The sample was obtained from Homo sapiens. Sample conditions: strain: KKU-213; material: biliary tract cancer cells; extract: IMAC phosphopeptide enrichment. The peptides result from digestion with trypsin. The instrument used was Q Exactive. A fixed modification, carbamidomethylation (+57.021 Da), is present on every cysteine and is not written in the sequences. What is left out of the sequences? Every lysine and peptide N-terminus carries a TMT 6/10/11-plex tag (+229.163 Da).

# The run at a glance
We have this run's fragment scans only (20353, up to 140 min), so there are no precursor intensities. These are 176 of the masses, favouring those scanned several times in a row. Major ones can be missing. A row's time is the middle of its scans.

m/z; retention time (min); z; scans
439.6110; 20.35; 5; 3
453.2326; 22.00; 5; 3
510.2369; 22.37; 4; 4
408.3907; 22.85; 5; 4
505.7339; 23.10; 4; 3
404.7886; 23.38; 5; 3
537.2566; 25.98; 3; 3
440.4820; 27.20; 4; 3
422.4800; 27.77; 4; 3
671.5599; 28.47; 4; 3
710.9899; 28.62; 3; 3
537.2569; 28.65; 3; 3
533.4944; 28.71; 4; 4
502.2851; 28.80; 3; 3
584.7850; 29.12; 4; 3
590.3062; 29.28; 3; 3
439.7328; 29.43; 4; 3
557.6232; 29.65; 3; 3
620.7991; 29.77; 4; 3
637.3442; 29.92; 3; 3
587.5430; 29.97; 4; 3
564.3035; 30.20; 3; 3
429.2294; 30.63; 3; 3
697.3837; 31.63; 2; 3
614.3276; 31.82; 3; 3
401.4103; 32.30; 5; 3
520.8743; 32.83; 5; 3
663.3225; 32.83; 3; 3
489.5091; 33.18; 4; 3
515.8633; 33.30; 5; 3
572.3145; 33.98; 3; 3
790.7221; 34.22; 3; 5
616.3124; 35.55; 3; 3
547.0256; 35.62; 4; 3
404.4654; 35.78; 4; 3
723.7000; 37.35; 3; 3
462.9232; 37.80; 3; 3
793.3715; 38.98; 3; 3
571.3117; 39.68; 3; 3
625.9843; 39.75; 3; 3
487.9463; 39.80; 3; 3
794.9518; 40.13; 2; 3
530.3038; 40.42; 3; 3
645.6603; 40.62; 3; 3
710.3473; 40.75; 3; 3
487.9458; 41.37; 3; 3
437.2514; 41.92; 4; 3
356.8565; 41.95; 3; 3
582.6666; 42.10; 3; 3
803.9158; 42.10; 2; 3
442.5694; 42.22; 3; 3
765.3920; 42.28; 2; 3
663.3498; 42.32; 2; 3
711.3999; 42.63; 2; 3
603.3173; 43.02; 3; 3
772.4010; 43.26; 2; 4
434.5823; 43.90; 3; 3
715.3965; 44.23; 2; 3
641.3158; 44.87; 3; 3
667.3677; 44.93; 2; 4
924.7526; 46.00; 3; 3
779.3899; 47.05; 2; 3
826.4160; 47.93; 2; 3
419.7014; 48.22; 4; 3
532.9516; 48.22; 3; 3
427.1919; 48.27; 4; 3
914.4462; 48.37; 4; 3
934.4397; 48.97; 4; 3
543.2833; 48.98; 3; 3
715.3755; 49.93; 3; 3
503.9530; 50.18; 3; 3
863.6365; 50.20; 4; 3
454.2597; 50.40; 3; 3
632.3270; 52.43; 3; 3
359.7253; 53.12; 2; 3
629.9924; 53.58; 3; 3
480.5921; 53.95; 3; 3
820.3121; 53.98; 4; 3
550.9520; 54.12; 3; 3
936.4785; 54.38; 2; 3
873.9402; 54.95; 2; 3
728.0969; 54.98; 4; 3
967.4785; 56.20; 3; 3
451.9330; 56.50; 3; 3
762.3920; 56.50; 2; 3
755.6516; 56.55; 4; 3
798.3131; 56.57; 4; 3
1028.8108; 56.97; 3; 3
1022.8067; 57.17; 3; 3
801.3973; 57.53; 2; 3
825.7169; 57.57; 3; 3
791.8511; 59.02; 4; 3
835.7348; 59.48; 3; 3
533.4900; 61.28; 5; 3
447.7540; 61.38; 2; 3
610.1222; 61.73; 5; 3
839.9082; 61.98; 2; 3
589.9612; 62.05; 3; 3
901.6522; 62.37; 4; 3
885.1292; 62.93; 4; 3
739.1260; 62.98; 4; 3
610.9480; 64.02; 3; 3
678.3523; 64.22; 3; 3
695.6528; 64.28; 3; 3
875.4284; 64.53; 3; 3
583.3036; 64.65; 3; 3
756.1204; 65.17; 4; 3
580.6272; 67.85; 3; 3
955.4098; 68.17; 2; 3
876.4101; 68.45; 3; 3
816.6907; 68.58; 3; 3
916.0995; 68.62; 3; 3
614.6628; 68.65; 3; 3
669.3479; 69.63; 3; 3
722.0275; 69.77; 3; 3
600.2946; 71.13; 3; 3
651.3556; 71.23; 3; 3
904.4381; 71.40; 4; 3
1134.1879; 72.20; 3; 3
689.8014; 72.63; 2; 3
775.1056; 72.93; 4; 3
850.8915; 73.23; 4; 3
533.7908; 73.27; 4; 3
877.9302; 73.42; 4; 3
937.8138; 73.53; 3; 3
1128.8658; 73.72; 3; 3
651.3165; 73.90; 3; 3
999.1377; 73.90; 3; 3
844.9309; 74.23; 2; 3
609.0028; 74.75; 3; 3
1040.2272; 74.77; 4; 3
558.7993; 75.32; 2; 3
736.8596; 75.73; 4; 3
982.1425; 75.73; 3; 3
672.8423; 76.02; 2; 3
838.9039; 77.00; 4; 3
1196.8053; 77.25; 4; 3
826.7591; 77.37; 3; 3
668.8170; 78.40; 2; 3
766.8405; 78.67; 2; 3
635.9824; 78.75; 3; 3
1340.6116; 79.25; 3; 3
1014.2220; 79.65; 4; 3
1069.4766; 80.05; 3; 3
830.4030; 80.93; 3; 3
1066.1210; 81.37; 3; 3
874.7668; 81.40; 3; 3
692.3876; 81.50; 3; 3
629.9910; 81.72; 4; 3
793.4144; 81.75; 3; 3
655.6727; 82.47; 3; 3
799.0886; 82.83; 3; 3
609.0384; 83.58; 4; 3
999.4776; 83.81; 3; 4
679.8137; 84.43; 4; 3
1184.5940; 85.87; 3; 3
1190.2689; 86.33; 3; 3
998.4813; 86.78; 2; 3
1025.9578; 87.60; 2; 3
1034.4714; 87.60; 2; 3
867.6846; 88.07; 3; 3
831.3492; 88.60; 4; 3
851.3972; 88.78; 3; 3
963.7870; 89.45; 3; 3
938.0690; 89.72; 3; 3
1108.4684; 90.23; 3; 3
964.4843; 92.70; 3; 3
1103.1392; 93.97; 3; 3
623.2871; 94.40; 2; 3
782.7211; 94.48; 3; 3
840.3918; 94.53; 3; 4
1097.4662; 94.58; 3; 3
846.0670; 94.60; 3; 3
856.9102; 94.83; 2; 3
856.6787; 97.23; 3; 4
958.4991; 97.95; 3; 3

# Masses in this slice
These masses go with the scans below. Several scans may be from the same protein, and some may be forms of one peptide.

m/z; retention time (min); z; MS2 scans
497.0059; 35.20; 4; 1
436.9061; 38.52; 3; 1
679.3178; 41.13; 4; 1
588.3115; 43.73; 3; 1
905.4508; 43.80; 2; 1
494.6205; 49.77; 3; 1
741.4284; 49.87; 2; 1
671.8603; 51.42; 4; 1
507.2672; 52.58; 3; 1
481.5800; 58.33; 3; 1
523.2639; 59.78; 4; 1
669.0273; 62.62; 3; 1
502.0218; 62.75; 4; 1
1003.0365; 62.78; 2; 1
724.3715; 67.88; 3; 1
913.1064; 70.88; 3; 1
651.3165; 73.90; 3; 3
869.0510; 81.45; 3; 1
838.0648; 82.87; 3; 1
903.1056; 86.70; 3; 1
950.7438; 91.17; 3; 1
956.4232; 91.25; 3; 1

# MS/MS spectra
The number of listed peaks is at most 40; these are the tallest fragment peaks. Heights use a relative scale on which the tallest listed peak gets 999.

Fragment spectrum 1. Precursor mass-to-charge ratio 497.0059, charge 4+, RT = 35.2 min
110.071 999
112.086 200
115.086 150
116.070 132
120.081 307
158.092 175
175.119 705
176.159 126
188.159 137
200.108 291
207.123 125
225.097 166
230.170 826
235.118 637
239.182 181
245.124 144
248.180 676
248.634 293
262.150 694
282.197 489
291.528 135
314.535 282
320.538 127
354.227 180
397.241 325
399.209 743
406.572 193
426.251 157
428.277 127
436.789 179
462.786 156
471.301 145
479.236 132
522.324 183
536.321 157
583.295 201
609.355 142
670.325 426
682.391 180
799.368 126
Annotated peaks: y1 +R = 175.12; y2 +S = 262.15; y3 +H = 399.21; y3²⁺ = 200.11; y4²⁺ +P = 248.63; y5 +S = 583.30; y6 +S = 670.33; y7 +E = 799.37; b3²⁺ +RKE = 436.79; b3³⁺ = 291.53; y1-NH3 = 158.09; y2-NH3 = 245.12; y4-NH3 = 479.24; b3-NH3²⁺ = 428.28; b4-H3PO4²⁺ = 471.30; b6-H3PO4²⁺ = 609.36; int. PH-CO = 207.12; int. HS = 225.10; int. PH = 235.12; Imm-H = 110.07; Imm-R-NH3 = 112.09; Imm-F = 120.08; whole tag = 230.17
Suggested sequence: RKES[Phospho]FESSPHSR (prob. 0.99)

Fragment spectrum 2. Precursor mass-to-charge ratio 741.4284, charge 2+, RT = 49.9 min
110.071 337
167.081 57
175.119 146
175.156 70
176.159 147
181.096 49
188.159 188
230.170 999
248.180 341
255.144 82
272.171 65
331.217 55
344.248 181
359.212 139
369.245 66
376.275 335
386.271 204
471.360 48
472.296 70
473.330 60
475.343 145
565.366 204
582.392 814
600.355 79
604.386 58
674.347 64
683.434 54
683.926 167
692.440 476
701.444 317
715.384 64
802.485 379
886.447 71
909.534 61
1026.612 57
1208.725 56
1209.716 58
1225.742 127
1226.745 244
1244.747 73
Annotated peaks: y1 +K = 376.28; y2 +V = 475.34; y3 +E = 604.39; y5 +PT = 802.49; b1 +R = 386.27; b3-H3PO4 = 582.39; b6-H3PO4 = 909.53; a2 = 471.36; p-H3PO4²⁺ = 692.44; whole tag = 230.17
Suggested sequence: RLT[Phospho]PTEVK (prob. 0.99)

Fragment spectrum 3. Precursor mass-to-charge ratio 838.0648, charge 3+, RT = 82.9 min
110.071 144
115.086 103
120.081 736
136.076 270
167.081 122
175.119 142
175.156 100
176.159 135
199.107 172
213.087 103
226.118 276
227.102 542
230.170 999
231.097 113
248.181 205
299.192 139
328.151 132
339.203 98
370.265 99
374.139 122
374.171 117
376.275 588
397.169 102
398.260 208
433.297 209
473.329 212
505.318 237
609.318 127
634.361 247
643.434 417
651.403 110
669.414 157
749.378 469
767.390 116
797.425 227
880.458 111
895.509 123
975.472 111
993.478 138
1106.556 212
Annotated peaks: y1 +K = 376.28; y2 +E = 505.32; y3 +E = 634.36; y4 +Y = 797.43; b1 +S[Phospho] = 397.17; b3 +VI = 609.32; b5 +GT = 767.39; b7 +PE = 993.48; b2-H3PO4 = 398.26; b5-H3PO4 = 669.41; b5-H2O = 749.38; b7-H3PO4 = 895.51; b7-H2O = 975.47; int. TP = 199.11; int. PE = 227.10; int. TPE = 328.15; int. PEF = 374.17; Imm-F = 120.08; Imm-Y = 136.08; whole tag = 230.17
Suggested sequence: S[Phospho]VIGTPEFM[Oxidation]APEMYEEK (prob. 0.50) / S[Phospho]VIGTPEFMAPEM[Oxidation]YEEK (prob. 0.45)
Positional isomers that this scan does not fully resolve.

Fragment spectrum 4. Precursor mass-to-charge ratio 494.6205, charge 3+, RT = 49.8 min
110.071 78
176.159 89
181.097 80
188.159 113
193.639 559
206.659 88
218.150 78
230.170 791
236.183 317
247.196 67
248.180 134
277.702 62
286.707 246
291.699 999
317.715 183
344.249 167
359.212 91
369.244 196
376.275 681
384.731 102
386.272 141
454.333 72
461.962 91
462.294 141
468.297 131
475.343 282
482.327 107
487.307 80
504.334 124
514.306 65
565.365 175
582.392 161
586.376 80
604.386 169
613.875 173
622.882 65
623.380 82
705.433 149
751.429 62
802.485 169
The same neutral mass as scan 2, in a different charge state and at about the same time. Recurring here: that scan's b1, y1, y2, y3 and y5.
Annotated peaks: y1 +K = 376.28; y2 +V = 475.34; y3 +E = 604.39; y4 +T = 705.43; y5 +P = 802.49; b1 +R = 386.27; b1²⁺ = 193.64; y3-H2O = 586.38; b2-NH3 = 482.33; b3-H3PO4 = 582.39; b3-H3PO4²⁺ = 291.70; p-H3PO4³⁺ = 461.96; whole tag = 230.17; p-H3PO4³⁺+i = 462.29
Suggested sequence: RLT[Phospho]PTEVK (prob. 0.99)

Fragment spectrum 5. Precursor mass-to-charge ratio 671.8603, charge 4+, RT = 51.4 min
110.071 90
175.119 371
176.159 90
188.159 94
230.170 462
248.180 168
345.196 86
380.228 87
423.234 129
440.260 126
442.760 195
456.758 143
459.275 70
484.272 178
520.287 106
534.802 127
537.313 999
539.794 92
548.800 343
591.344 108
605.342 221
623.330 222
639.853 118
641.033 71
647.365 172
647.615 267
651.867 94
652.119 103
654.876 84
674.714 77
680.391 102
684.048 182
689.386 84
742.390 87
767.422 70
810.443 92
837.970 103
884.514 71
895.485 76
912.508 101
Annotated peaks: y1 +R = 175.12; y4 +PPA = 440.26; y5 +P = 537.31; b1 +D = 345.20; b6 = 912.51; b6²⁺ = 456.76; b8²⁺ +PS = 548.80; b9²⁺ +L = 605.34; b10²⁺ +V = 654.88; y4-NH3 = 423.23; y5-NH3 = 520.29; y10-H3PO4²⁺ = 639.85; y11-H3PO4²⁺ = 689.39; y14-H3PO4²⁺ = 837.97; b2-NH3 = 484.27; b4-NH3 = 680.39; b5-NH3 = 767.42; b6-NH3 = 895.49; b8-H2O²⁺ = 539.79; a6 = 884.51; p-H3PO4⁴⁺ = 647.37; whole tag = 230.17; p-H3PO4⁴⁺+i = 647.62
Suggested sequence: DRPVSQPSLVGS[Phospho]KEEPPPAR (prob. 0.90)

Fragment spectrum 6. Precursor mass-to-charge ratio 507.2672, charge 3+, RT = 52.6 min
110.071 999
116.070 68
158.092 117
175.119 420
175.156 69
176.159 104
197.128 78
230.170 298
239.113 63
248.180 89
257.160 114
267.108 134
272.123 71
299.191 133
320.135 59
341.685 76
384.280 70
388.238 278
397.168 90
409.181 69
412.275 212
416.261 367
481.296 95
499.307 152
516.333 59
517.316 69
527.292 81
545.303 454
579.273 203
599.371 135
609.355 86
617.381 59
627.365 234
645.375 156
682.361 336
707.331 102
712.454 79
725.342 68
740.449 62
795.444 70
Annotated peaks: y1 +R = 175.12; y4 +AAV = 416.26; y5 +E = 545.30; y6 +H = 682.36; y6²⁺ = 341.69; y7 +I = 795.44; b1 +S[Phospho] = 397.17; b4 +LSQ = 725.34; y1-NH3 = 158.09; y2-NH3 = 257.16; y5-H2O = 527.29; b2-H3PO4 = 412.28; b3-H3PO4 = 499.31; b3-H2O = 579.27; b4-H3PO4 = 627.37; b4-H2O = 707.33; b5-H3PO4 = 740.45; int. HE-CO = 239.11; int. HE = 267.11; int. EAA = 272.12; int. HEAA = 409.18; Imm-H = 110.07; whole tag = 230.17
Suggested sequence: S[Phospho]LSQIHEAAVR (prob. 0.99)

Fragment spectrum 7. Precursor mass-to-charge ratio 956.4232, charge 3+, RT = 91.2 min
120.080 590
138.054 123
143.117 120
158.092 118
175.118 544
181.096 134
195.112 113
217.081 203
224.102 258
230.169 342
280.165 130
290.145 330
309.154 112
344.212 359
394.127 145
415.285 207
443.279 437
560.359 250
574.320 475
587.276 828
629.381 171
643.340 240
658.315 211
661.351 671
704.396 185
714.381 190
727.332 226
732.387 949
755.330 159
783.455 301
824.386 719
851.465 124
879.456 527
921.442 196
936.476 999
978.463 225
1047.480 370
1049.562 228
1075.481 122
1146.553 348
Annotated peaks: y1 +R = 175.12; y2 +D = 290.15; y5 +PAE = 587.28; y6 +A = 658.32; b1 +N = 344.21; b2 +V = 443.28; y1-NH3 = 158.09; y7-H3PO4 = 727.33; y8-H3PO4 = 824.39; y9-H3PO4 = 921.44; y10-H3PO4 = 978.46; a2 = 415.29; Imm-F = 120.08; whole tag = 230.17
Suggested sequence: NVM[Oxidation]S[Phospho]AFGLTDDQVSGPPS[Phospho]APAEDR via the M+1 peak (prob. 0.65) / NVM[Oxidation]SAFGLTDDQVS[Phospho]GPPS[Phospho]APAEDR via the M+1 peak (prob. 0.15)
Positional isomers that this scan does not fully resolve.

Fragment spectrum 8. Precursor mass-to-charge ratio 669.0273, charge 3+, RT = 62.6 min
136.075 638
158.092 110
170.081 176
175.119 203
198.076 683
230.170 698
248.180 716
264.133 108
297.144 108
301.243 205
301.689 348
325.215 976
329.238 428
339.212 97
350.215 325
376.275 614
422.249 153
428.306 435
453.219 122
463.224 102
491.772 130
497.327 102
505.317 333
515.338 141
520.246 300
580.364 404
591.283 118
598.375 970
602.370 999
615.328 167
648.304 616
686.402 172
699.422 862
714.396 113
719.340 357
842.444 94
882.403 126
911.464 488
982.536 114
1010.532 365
Annotated peaks: y1 +K = 376.28; y2 +E = 505.32; y3 +P = 602.37; y3²⁺ = 301.69; y4 +P = 699.42; y4²⁺ = 350.22; b1 +V = 329.24; b2 +V = 428.31; b3 +S = 515.34; b3-H2O = 497.33; b4-H3PO4 = 598.38; a1 = 301.24; whole tag = 230.17
Suggested sequence: VVST[Phospho]PPSVTEPPEK (prob. 0.90)

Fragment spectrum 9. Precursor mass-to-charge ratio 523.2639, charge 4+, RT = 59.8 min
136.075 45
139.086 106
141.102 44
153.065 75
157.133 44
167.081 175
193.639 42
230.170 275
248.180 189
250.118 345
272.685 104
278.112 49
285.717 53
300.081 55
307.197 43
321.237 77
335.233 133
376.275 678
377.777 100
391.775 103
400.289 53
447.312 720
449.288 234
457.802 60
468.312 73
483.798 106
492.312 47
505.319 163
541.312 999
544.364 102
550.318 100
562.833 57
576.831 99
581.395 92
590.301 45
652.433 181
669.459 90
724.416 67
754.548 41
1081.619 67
Annotated peaks: y1 +K = 376.28; y2 +A = 447.31; y3 +P = 544.36; y3²⁺ = 272.69; b1²⁺ +R = 193.64; b4 +VIA = 669.46; b4²⁺ = 335.23; b5²⁺ +I = 391.78; b6²⁺ +D = 449.29; b8²⁺ +S[Phospho]D = 590.30; y4-H3PO4²⁺ = 307.20; b2-NH3 = 468.31; b3-NH3 = 581.40; b4-NH3 = 652.43; b7-H3PO4²⁺ = 483.80; b8-H3PO4 = 1081.62; b8-H3PO4²⁺ = 541.31; b9-H3PO4²⁺ = 576.83; whole tag = 230.17
Suggested sequence: RVIAIDS[Phospho]DAES[Phospho]PAK (prob. 0.99)

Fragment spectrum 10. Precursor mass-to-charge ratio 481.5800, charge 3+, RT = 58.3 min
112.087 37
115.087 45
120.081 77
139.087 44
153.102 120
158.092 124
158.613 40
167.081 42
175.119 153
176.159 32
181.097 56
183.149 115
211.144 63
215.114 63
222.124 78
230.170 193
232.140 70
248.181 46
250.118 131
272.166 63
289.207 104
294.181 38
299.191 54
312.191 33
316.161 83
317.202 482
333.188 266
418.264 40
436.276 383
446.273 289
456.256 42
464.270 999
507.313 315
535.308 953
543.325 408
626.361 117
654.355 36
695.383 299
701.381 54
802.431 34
Annotated peaks: y1 +R = 175.12; y2 +G = 232.14; y3 +T = 333.19; y4 +L = 446.27; y5 +P = 543.33; y5²⁺ = 272.17; b1 +S = 317.20; b2 +F = 464.27; b3 +A = 535.31; y1-NH3 = 158.09; y2-NH3 = 215.11; y3-NH3 = 316.16; y6-H3PO4 = 626.36; b5-H2O = 701.38; b6-H3PO4 = 802.43; a1 = 289.21; a2 = 436.28; a3 = 507.31; int. PL-CO = 183.15; int. PL = 211.14; int. PLT-H2O = 294.18; int. PLT = 312.19; Imm-R-NH3 = 112.09; Imm-F = 120.08; whole tag = 230.17
Suggested sequence: SFAPST[Phospho]PLTGR (prob. 0.80) / SFAPS[Phospho]TPLTGR (prob. 0.15)
Positional isomers that this scan does not fully resolve.

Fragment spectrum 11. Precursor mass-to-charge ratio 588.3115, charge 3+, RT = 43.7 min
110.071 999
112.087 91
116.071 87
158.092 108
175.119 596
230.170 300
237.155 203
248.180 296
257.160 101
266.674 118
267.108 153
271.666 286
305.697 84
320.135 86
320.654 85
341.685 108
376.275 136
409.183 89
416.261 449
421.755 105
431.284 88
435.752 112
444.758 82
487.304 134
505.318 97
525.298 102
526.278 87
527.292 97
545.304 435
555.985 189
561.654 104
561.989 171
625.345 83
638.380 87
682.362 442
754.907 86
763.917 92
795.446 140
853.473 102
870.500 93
Compared with scan 6, the neutral mass is about 243.13 Da heavier. Shared peaks include that scan's y1, y4, y5, y6, y6²⁺ and y7.
Annotated peaks: y1 +R = 175.12; y4 +AAV = 416.26; y5 +E = 545.30; y6 +H = 682.36; y6²⁺ = 341.69; y7 +I = 795.45; b2²⁺ +SR = 237.16; b3²⁺ +S[Phospho] = 320.65; y1-NH3 = 158.09; y2-NH3 = 257.16; y5-H2O = 527.29; b3-H3PO4²⁺ = 271.67; b6-H3PO4 = 870.50; b6-H3PO4²⁺ = 435.75; b9-H3PO4²⁺ = 625.35; int. HE = 267.11; int. HEAA = 409.18; Imm-H = 110.07; Imm-R-NH3 = 112.09; whole tag = 230.17
Suggested sequence: SRS[Phospho]LSQIHEAAVR (prob. 0.90) / S[Phospho]RSLSQIHEAAVR (prob. 0.05)
Positional isomers that this scan does not fully resolve.

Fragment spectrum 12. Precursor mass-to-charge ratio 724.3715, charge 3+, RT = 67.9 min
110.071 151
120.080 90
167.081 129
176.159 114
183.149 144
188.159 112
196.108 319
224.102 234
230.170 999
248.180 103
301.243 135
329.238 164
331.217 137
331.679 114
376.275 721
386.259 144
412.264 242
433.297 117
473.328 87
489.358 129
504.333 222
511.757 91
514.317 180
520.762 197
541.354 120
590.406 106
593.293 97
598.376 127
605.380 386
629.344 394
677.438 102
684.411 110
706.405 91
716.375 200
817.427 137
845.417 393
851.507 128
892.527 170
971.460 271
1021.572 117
Annotated peaks: y1 +K = 376.28; y2 +Q = 504.33; y3 +T = 605.38; y6 +SSL = 892.53; b2 +GV = 386.26; b3 +Q = 514.32; b4 +D = 629.34; b5 +S = 716.38; b6 +E = 845.42; b8-H3PO4 = 971.46; a6 = 817.43; whole tag = 230.17
Suggested sequence: GVQDSEGS[Phospho]PISSLTQK (prob. 0.98)

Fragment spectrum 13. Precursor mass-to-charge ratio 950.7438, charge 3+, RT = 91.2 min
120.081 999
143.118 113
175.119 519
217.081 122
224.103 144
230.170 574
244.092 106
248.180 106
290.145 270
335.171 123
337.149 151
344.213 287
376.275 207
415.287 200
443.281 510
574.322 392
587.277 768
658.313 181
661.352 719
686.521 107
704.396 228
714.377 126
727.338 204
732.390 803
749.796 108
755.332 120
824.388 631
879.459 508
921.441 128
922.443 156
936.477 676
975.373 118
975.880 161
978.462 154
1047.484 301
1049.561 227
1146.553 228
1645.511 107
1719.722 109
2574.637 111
Annotated peaks: y1 +R = 175.12; y2 +D = 290.15; y5 +PAE = 587.28; y6 +A = 658.31; b1 +N = 344.21; b2 +V = 443.28; b3 +M = 574.32; b4 +S = 661.35; b5 +A = 732.39; b6 +F = 879.46; b7 +G = 936.48; b8 +L = 1049.56; y7-H3PO4 = 727.34; y8-H3PO4 = 824.39; y9-H3PO4 = 921.44; y10-H3PO4 = 978.46; b5-H2O = 714.38; a2 = 415.29; a5 = 704.40; int. TD = 217.08; int. DQ = 244.09; Imm-F = 120.08; whole tag = 230.17
Suggested sequence: NVMSAFGLTDDQVS[Phospho]GPPS[Phospho]APAEDR (prob. 0.90) / NVMSAFGLT[Phospho]DDQVSGPPS[Phospho]APAEDR (prob. 0.05)
Positional isomers that this scan does not fully resolve.

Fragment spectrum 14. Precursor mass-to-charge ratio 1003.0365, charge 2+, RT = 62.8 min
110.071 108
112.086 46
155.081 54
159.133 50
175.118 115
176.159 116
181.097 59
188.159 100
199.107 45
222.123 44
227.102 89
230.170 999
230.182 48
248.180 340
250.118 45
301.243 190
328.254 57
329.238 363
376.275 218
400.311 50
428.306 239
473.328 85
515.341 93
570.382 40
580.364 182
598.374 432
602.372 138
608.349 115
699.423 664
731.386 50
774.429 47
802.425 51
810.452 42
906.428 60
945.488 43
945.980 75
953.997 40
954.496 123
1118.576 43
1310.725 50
The same neutral mass as scan 8, at another charge and at about the same time. Recurring here: that scan's b1, b2, b3, y1, y3 and y4.
Annotated peaks: y1 +K = 376.28; y3 +PE = 602.37; y4 +P = 699.42; b1 +V = 329.24; b2 +V = 428.31; b3 +S = 515.34; y5-H2O = 810.45; b4-H3PO4 = 598.37; a1 = 301.24; a2 = 400.31; int. EP-CO = 199.11; int. EP = 227.10; whole tag = 230.17
Suggested sequence: VVST[Phospho]PPSVTEPPEK (prob. 0.90) / VVSTPPS[Phospho]VTEPPEK (prob. 0.05)
Positional isomers that this scan does not fully resolve.

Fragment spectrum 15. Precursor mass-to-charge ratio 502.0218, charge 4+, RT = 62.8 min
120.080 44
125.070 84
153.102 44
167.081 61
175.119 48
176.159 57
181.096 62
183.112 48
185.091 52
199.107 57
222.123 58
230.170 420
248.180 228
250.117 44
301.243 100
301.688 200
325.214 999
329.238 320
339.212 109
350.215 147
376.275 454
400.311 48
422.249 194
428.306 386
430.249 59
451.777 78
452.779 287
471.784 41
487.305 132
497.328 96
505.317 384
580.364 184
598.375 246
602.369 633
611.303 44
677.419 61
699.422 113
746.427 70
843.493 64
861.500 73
Same neutral mass as scan 14, at another charge and at about the same time. The peaks in common include scan 14's b1, b2, y1, y3 and y4.
Annotated peaks: y1 +K = 376.28; y2 +E = 505.32; y3 +P = 602.37; y3²⁺ = 301.69; y4 +P = 699.42; y4²⁺ = 350.22; b1 +V = 329.24; b2 +V = 428.31; y2-H2O = 487.31; b3-H2O = 497.33; b4-H3PO4 = 598.38; a1 = 301.24; a2 = 400.31; int. PS-H2O = 167.08; int. PS = 185.09; int. PPSVTE = 611.30; whole tag = 230.17
Suggested sequence: VVST[Phospho]PPSVTEPPEK (prob. 0.55) / VVS[Phospho]TPPSVTEPPEK (prob. 0.35)
Positional isomers that this scan does not fully resolve.

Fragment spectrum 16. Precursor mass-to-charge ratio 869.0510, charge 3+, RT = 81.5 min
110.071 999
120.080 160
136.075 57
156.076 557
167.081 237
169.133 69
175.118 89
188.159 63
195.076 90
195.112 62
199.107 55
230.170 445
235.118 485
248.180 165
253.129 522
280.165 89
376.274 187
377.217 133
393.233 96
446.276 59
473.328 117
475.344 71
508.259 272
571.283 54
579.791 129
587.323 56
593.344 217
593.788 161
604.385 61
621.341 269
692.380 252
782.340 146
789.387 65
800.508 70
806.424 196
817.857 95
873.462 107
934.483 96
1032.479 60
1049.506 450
Annotated peaks: y1 +H = 156.08; y2 +P = 253.13; b1 +Y = 393.23; b2 +D = 508.26; b3 +L = 621.34; b4 +A = 692.38; b5 +N = 806.42; b6 +Q = 934.48; b7 +D = 1049.51; b8²⁺ +H = 593.79; b11²⁺ +MMD = 782.34; b12²⁺ +A = 817.86; y2-H2O = 235.12; y8-H3PO4 = 873.46; b7-NH3 = 1032.48; a3 = 593.34; int. PP = 195.11; Imm-H = 110.07; Imm-F = 120.08; Imm-Y = 136.08; whole tag = 230.17
Suggested sequence: YDLANQDHMMDAPPLS[Phospho]PFPH (prob. 0.99)

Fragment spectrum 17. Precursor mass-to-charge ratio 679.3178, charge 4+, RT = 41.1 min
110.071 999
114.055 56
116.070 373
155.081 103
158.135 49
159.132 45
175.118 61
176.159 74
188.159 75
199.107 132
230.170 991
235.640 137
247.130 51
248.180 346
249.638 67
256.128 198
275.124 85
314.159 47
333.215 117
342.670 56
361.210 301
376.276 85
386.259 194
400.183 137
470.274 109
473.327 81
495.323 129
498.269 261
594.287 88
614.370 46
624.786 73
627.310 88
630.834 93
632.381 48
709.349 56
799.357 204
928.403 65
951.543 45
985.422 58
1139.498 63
Annotated peaks: y1 +P = 116.07; b1 +M = 361.21; b2 +H = 498.27; b2²⁺ = 249.64; b3 +E = 627.31; b3²⁺ = 314.16; b4²⁺ +G = 342.67; b5 +D = 799.36; b5²⁺ = 400.18; b6 +E = 928.40; b7 +G = 985.42; b9 +PG = 1139.50; y2-H3PO4 = 199.11; y3-H3PO4 = 256.13; y8-H3PO4 = 709.35; a1 = 333.22; a2 = 470.27; int. GP = 155.08; int. HH-CO = 247.13; int. HH = 275.12; int. HK = 495.32; int. HHK = 632.38; Imm-H = 110.07; whole tag = 230.17
Suggested sequence: MHEGDEGPGHHHKPGLGEGT[Phospho]P (prob. 0.99)

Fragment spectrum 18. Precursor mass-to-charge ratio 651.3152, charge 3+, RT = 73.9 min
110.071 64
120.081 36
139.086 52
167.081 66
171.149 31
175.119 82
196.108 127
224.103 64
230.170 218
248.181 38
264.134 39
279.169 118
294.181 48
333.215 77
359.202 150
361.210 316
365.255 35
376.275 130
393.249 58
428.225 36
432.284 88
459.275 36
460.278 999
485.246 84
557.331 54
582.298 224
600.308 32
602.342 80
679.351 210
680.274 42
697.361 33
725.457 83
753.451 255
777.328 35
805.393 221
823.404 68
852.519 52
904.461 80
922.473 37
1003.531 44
Annotated peaks: y1 +R = 175.12; y3 +PS = 359.20; y6 +PGS[Phospho] = 680.27; y7 +P = 777.33; b1 +M = 361.21; b2 +V = 460.28; b3 +P = 557.33; b5 +PV = 753.45; b6 +V = 852.52; y4-H3PO4 = 428.23; y5-H3PO4 = 485.25; y6-H3PO4 = 582.30; y7-H3PO4 = 679.35; a1 = 333.22; a2 = 432.28; a5 = 725.46; int. VPP = 294.18; int. VPPV = 393.25; whole tag = 230.17
Suggested sequence: MVPPVVVGS[Phospho]PPGS[Phospho]PSR (prob. 0.98)

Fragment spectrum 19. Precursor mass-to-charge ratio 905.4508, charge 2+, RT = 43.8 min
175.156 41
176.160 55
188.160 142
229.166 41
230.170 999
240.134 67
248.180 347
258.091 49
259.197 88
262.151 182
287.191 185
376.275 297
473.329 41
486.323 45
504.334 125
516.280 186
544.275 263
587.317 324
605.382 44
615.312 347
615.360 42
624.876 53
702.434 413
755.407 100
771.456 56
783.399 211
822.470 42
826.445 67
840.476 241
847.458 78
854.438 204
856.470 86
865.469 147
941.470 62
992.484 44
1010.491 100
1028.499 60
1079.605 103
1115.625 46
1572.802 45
Annotated peaks: y1 +K = 376.28; y2 +Q = 504.33; y3 +T = 605.38; y4 +P = 702.43; b1 +G = 287.19; b3 +PC = 544.28; b4 +A = 615.31; b6 +PA = 783.40; b7 +A = 854.44; b8 +S = 941.47; y2-H2O = 486.32; y5-H3PO4 = 771.46; b9-H3PO4 = 1010.49; a1 = 259.20; a3 = 516.28; a4 = 587.32; a6 = 755.41; a7 = 826.45; p-H3PO4²⁺ = 856.47; int. APA = 240.13; int. PC = 258.09; whole tag = 230.17
Suggested sequence: GPCAPAASS[Phospho]PTQK (prob. 0.99)

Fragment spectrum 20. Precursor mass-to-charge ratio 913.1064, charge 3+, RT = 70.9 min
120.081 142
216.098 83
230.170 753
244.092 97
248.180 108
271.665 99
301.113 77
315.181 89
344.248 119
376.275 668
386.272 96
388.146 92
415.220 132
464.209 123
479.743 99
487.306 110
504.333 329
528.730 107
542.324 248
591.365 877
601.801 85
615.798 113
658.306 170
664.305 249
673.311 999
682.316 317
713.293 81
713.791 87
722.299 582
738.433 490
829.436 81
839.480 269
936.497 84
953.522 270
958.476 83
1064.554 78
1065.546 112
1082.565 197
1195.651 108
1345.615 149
Annotated peaks: y1 +K = 376.28; y2 +Q = 504.33; y3 +S = 591.37; y4 +F = 738.43; y5 +T = 839.48; y6 +N = 953.52; y7 +E = 1082.57; y8 +L = 1195.65; b1 +R = 386.27; b6²⁺ = 464.21; b7²⁺ +E = 528.73; b11²⁺ = 722.30; y2-NH3 = 487.31; y6-NH3 = 936.50; y7-H2O = 1064.55; y7-NH3 = 1065.55; b3-H3PO4 = 542.32; b3-H3PO4²⁺ = 271.67; b4-H3PO4²⁺ = 315.18; b6-H3PO4 = 829.44; b6-H3PO4²⁺ = 415.22; b7-H3PO4 = 958.48; b7-H3PO4²⁺ = 479.74; b10-H3PO4²⁺ = 615.80; b11-H3PO4 = 1345.62; b11-H3PO4²⁺ = 673.31; b11-H2O²⁺ = 713.29; b11-NH3²⁺ = 713.79; int. NT = 216.10; int. QD = 244.09; int. GQD = 301.11; int. SGQD = 388.15; Imm-F = 120.08; whole tag = 230.17
Suggested sequence: RSS[Phospho]SAEESGQDVLENTFSQK (prob. 0.55) / RS[Phospho]SSAEESGQDVLENTFSQK (prob. 0.35)
Positional isomers that this scan does not fully resolve.

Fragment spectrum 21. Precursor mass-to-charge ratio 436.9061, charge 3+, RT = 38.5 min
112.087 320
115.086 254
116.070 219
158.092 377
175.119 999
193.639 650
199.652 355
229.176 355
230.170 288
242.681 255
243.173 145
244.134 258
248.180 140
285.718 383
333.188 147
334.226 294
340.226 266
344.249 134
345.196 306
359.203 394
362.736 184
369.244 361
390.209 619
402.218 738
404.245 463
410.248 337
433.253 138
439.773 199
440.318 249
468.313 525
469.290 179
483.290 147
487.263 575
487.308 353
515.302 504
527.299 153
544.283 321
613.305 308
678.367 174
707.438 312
Annotated peaks: y1 +R = 175.12; y3 +SA = 333.19; y4 +G = 390.21; y5 +P = 487.26; y5²⁺ = 244.13; y6 +G = 544.28; b1²⁺ +R = 193.64; b2²⁺ +V = 243.17; y1-NH3 = 158.09; y7-H3PO4 = 613.31; b2-NH3 = 468.31; b4-H3PO4²⁺ = 334.23; b5-H3PO4²⁺ = 362.74; b7-H3PO4²⁺ = 439.77; b8-H3PO4²⁺ = 483.29; p-H3PO4³⁺ = 404.25; Imm-R-NH3 = 112.09; whole tag = 230.17
Suggested sequence: RVLS[Phospho]GPGSAR (prob. 0.99)

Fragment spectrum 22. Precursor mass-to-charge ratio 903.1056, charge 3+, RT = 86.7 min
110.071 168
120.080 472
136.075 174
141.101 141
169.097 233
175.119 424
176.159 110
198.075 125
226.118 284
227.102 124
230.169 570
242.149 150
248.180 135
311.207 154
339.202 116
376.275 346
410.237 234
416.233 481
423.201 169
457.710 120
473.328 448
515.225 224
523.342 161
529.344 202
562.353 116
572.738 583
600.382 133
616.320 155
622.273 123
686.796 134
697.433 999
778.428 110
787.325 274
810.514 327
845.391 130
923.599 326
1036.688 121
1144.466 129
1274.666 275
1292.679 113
Annotated peaks: y1 +R = 175.12; y5 = 529.34; y6 +A = 600.38; y7 +P = 697.43; y8 +L = 810.51; y9 +L = 923.60; y10 +L = 1036.69; b3 +DRD = 616.32; b5 +ND = 845.39; b5²⁺ = 423.20; b2-H2O²⁺ = 242.15; b6-H3PO4²⁺ = 457.71; b7-H3PO4²⁺ = 515.23; b8-H3PO4 = 1144.47; b8-H3PO4²⁺ = 572.74; b9-H3PO4²⁺ = 622.27; b10-H3PO4²⁺ = 686.80; b12-H3PO4²⁺ = 787.33; int. PA-CO = 141.10; int. PA = 169.10; int. PAG = 226.12; int. LPAG = 339.20; int. PAGIA = 410.24; whole tag = 230.17
Suggested sequence: DRDNDS[Phospho]DDVESNLLLPAGIALR (prob. 0.99)

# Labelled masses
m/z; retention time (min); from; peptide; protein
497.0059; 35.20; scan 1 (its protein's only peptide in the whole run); RKES[Phospho]FESSPHSR; KCNK5 (rests on one peptide)
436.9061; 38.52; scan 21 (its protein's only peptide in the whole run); RVLS[Phospho]GPGSAR; CARD10 (rests on one peptide)
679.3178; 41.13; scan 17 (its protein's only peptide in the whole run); MHEGDEGPGHHHKPGLGEGT[Phospho]P; S100A9 (rests on one peptide)
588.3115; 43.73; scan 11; SRS[Phospho]LSQIHEAAVR (site uncertain); MYOF
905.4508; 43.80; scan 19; GPCAPAASS[Phospho]PTQK; CRYBG2
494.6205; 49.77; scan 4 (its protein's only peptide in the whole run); RLT[Phospho]PTEVK; PSMA2 (rests on one peptide)
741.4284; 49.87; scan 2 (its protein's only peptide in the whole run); RLT[Phospho]PTEVK; PSMA2 (rests on one peptide)
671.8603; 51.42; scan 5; DRPVSQPSLVGS[Phospho]KEEPPPAR; WNK1
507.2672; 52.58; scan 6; S[Phospho]LSQIHEAAVR; MYOF
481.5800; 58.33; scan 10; SFAPST[Phospho]PLTGR (site uncertain); RBL1
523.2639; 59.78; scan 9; RVIAIDS[Phospho]DAES[Phospho]PAK; RBL1
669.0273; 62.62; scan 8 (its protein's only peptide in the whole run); VVST[Phospho]PPSVTEPPEK; AKAP1 (rests on one peptide)
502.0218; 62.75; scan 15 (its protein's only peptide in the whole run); VVST[Phospho]PPSVTEPPEK (site uncertain); AKAP1 (rests on one peptide)
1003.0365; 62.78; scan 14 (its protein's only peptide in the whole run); VVST[Phospho]PPSVTEPPEK (site uncertain); AKAP1 (rests on one peptide)
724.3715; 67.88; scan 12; GVQDSEGS[Phospho]PISSLTQK; CRYBG2
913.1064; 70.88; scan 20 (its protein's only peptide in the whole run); RSS[Phospho]SAEESGQDVLENTFSQK (site uncertain); GOLGB1 (rests on one peptide)
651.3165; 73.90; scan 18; MVPPVVVGS[Phospho]PPGS[Phospho]PSR; CRYBG2
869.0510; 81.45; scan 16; YDLANQDHMMDAPPLS[Phospho]PFPH; RBL1
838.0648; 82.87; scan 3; S[Phospho]VIGTPEFM[Oxidation]APEMYEEK (site uncertain); WNK1 (or a close relative)
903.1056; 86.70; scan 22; DRDNDS[Phospho]DDVESNLLLPAGIALR; MYOF
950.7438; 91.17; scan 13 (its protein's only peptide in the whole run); NVMSAFGLTDDQVS[Phospho]GPPS[Phospho]APAEDR (site uncertain); TFG (rests on one peptide)
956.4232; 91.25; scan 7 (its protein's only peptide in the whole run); NVM[Oxidation]S[Phospho]AFGLTDDQVSGPPS[Phospho]APAEDR via the M+1 peak (uncertain); TFG, if the peptide is right (rests on one peptide)

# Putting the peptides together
- Scans 3 and 5: 2 peptides of Serine/threonine-protein kinase WNK1 (WNK1, Q9H4A3). These scans cover residues 163-182 and 382-398 of its 2382 residues. 1 of the peptides could also come from a close relative.
- Scans 6, 11 and 22: 3 peptides of Myoferlin (MYOF, Q9NZM1). These scans cover residues 335-356 and 727-739 of its 2061 residues.
- Scans 9, 10 and 16: 3 peptides of Retinoblastoma-like protein 1 (RBL1, P28749). These scans cover residues 364-374, 949-968 and 1031-1044 of its 1068 residues.
- Scans 12, 18 and 19: 3 peptides of Beta/gamma crystallin domain-containing protein 2 (CRYBG2, Q8N1P7). These scans cover residues 216-231, 602-614 and 681-696 of its 1661 residues.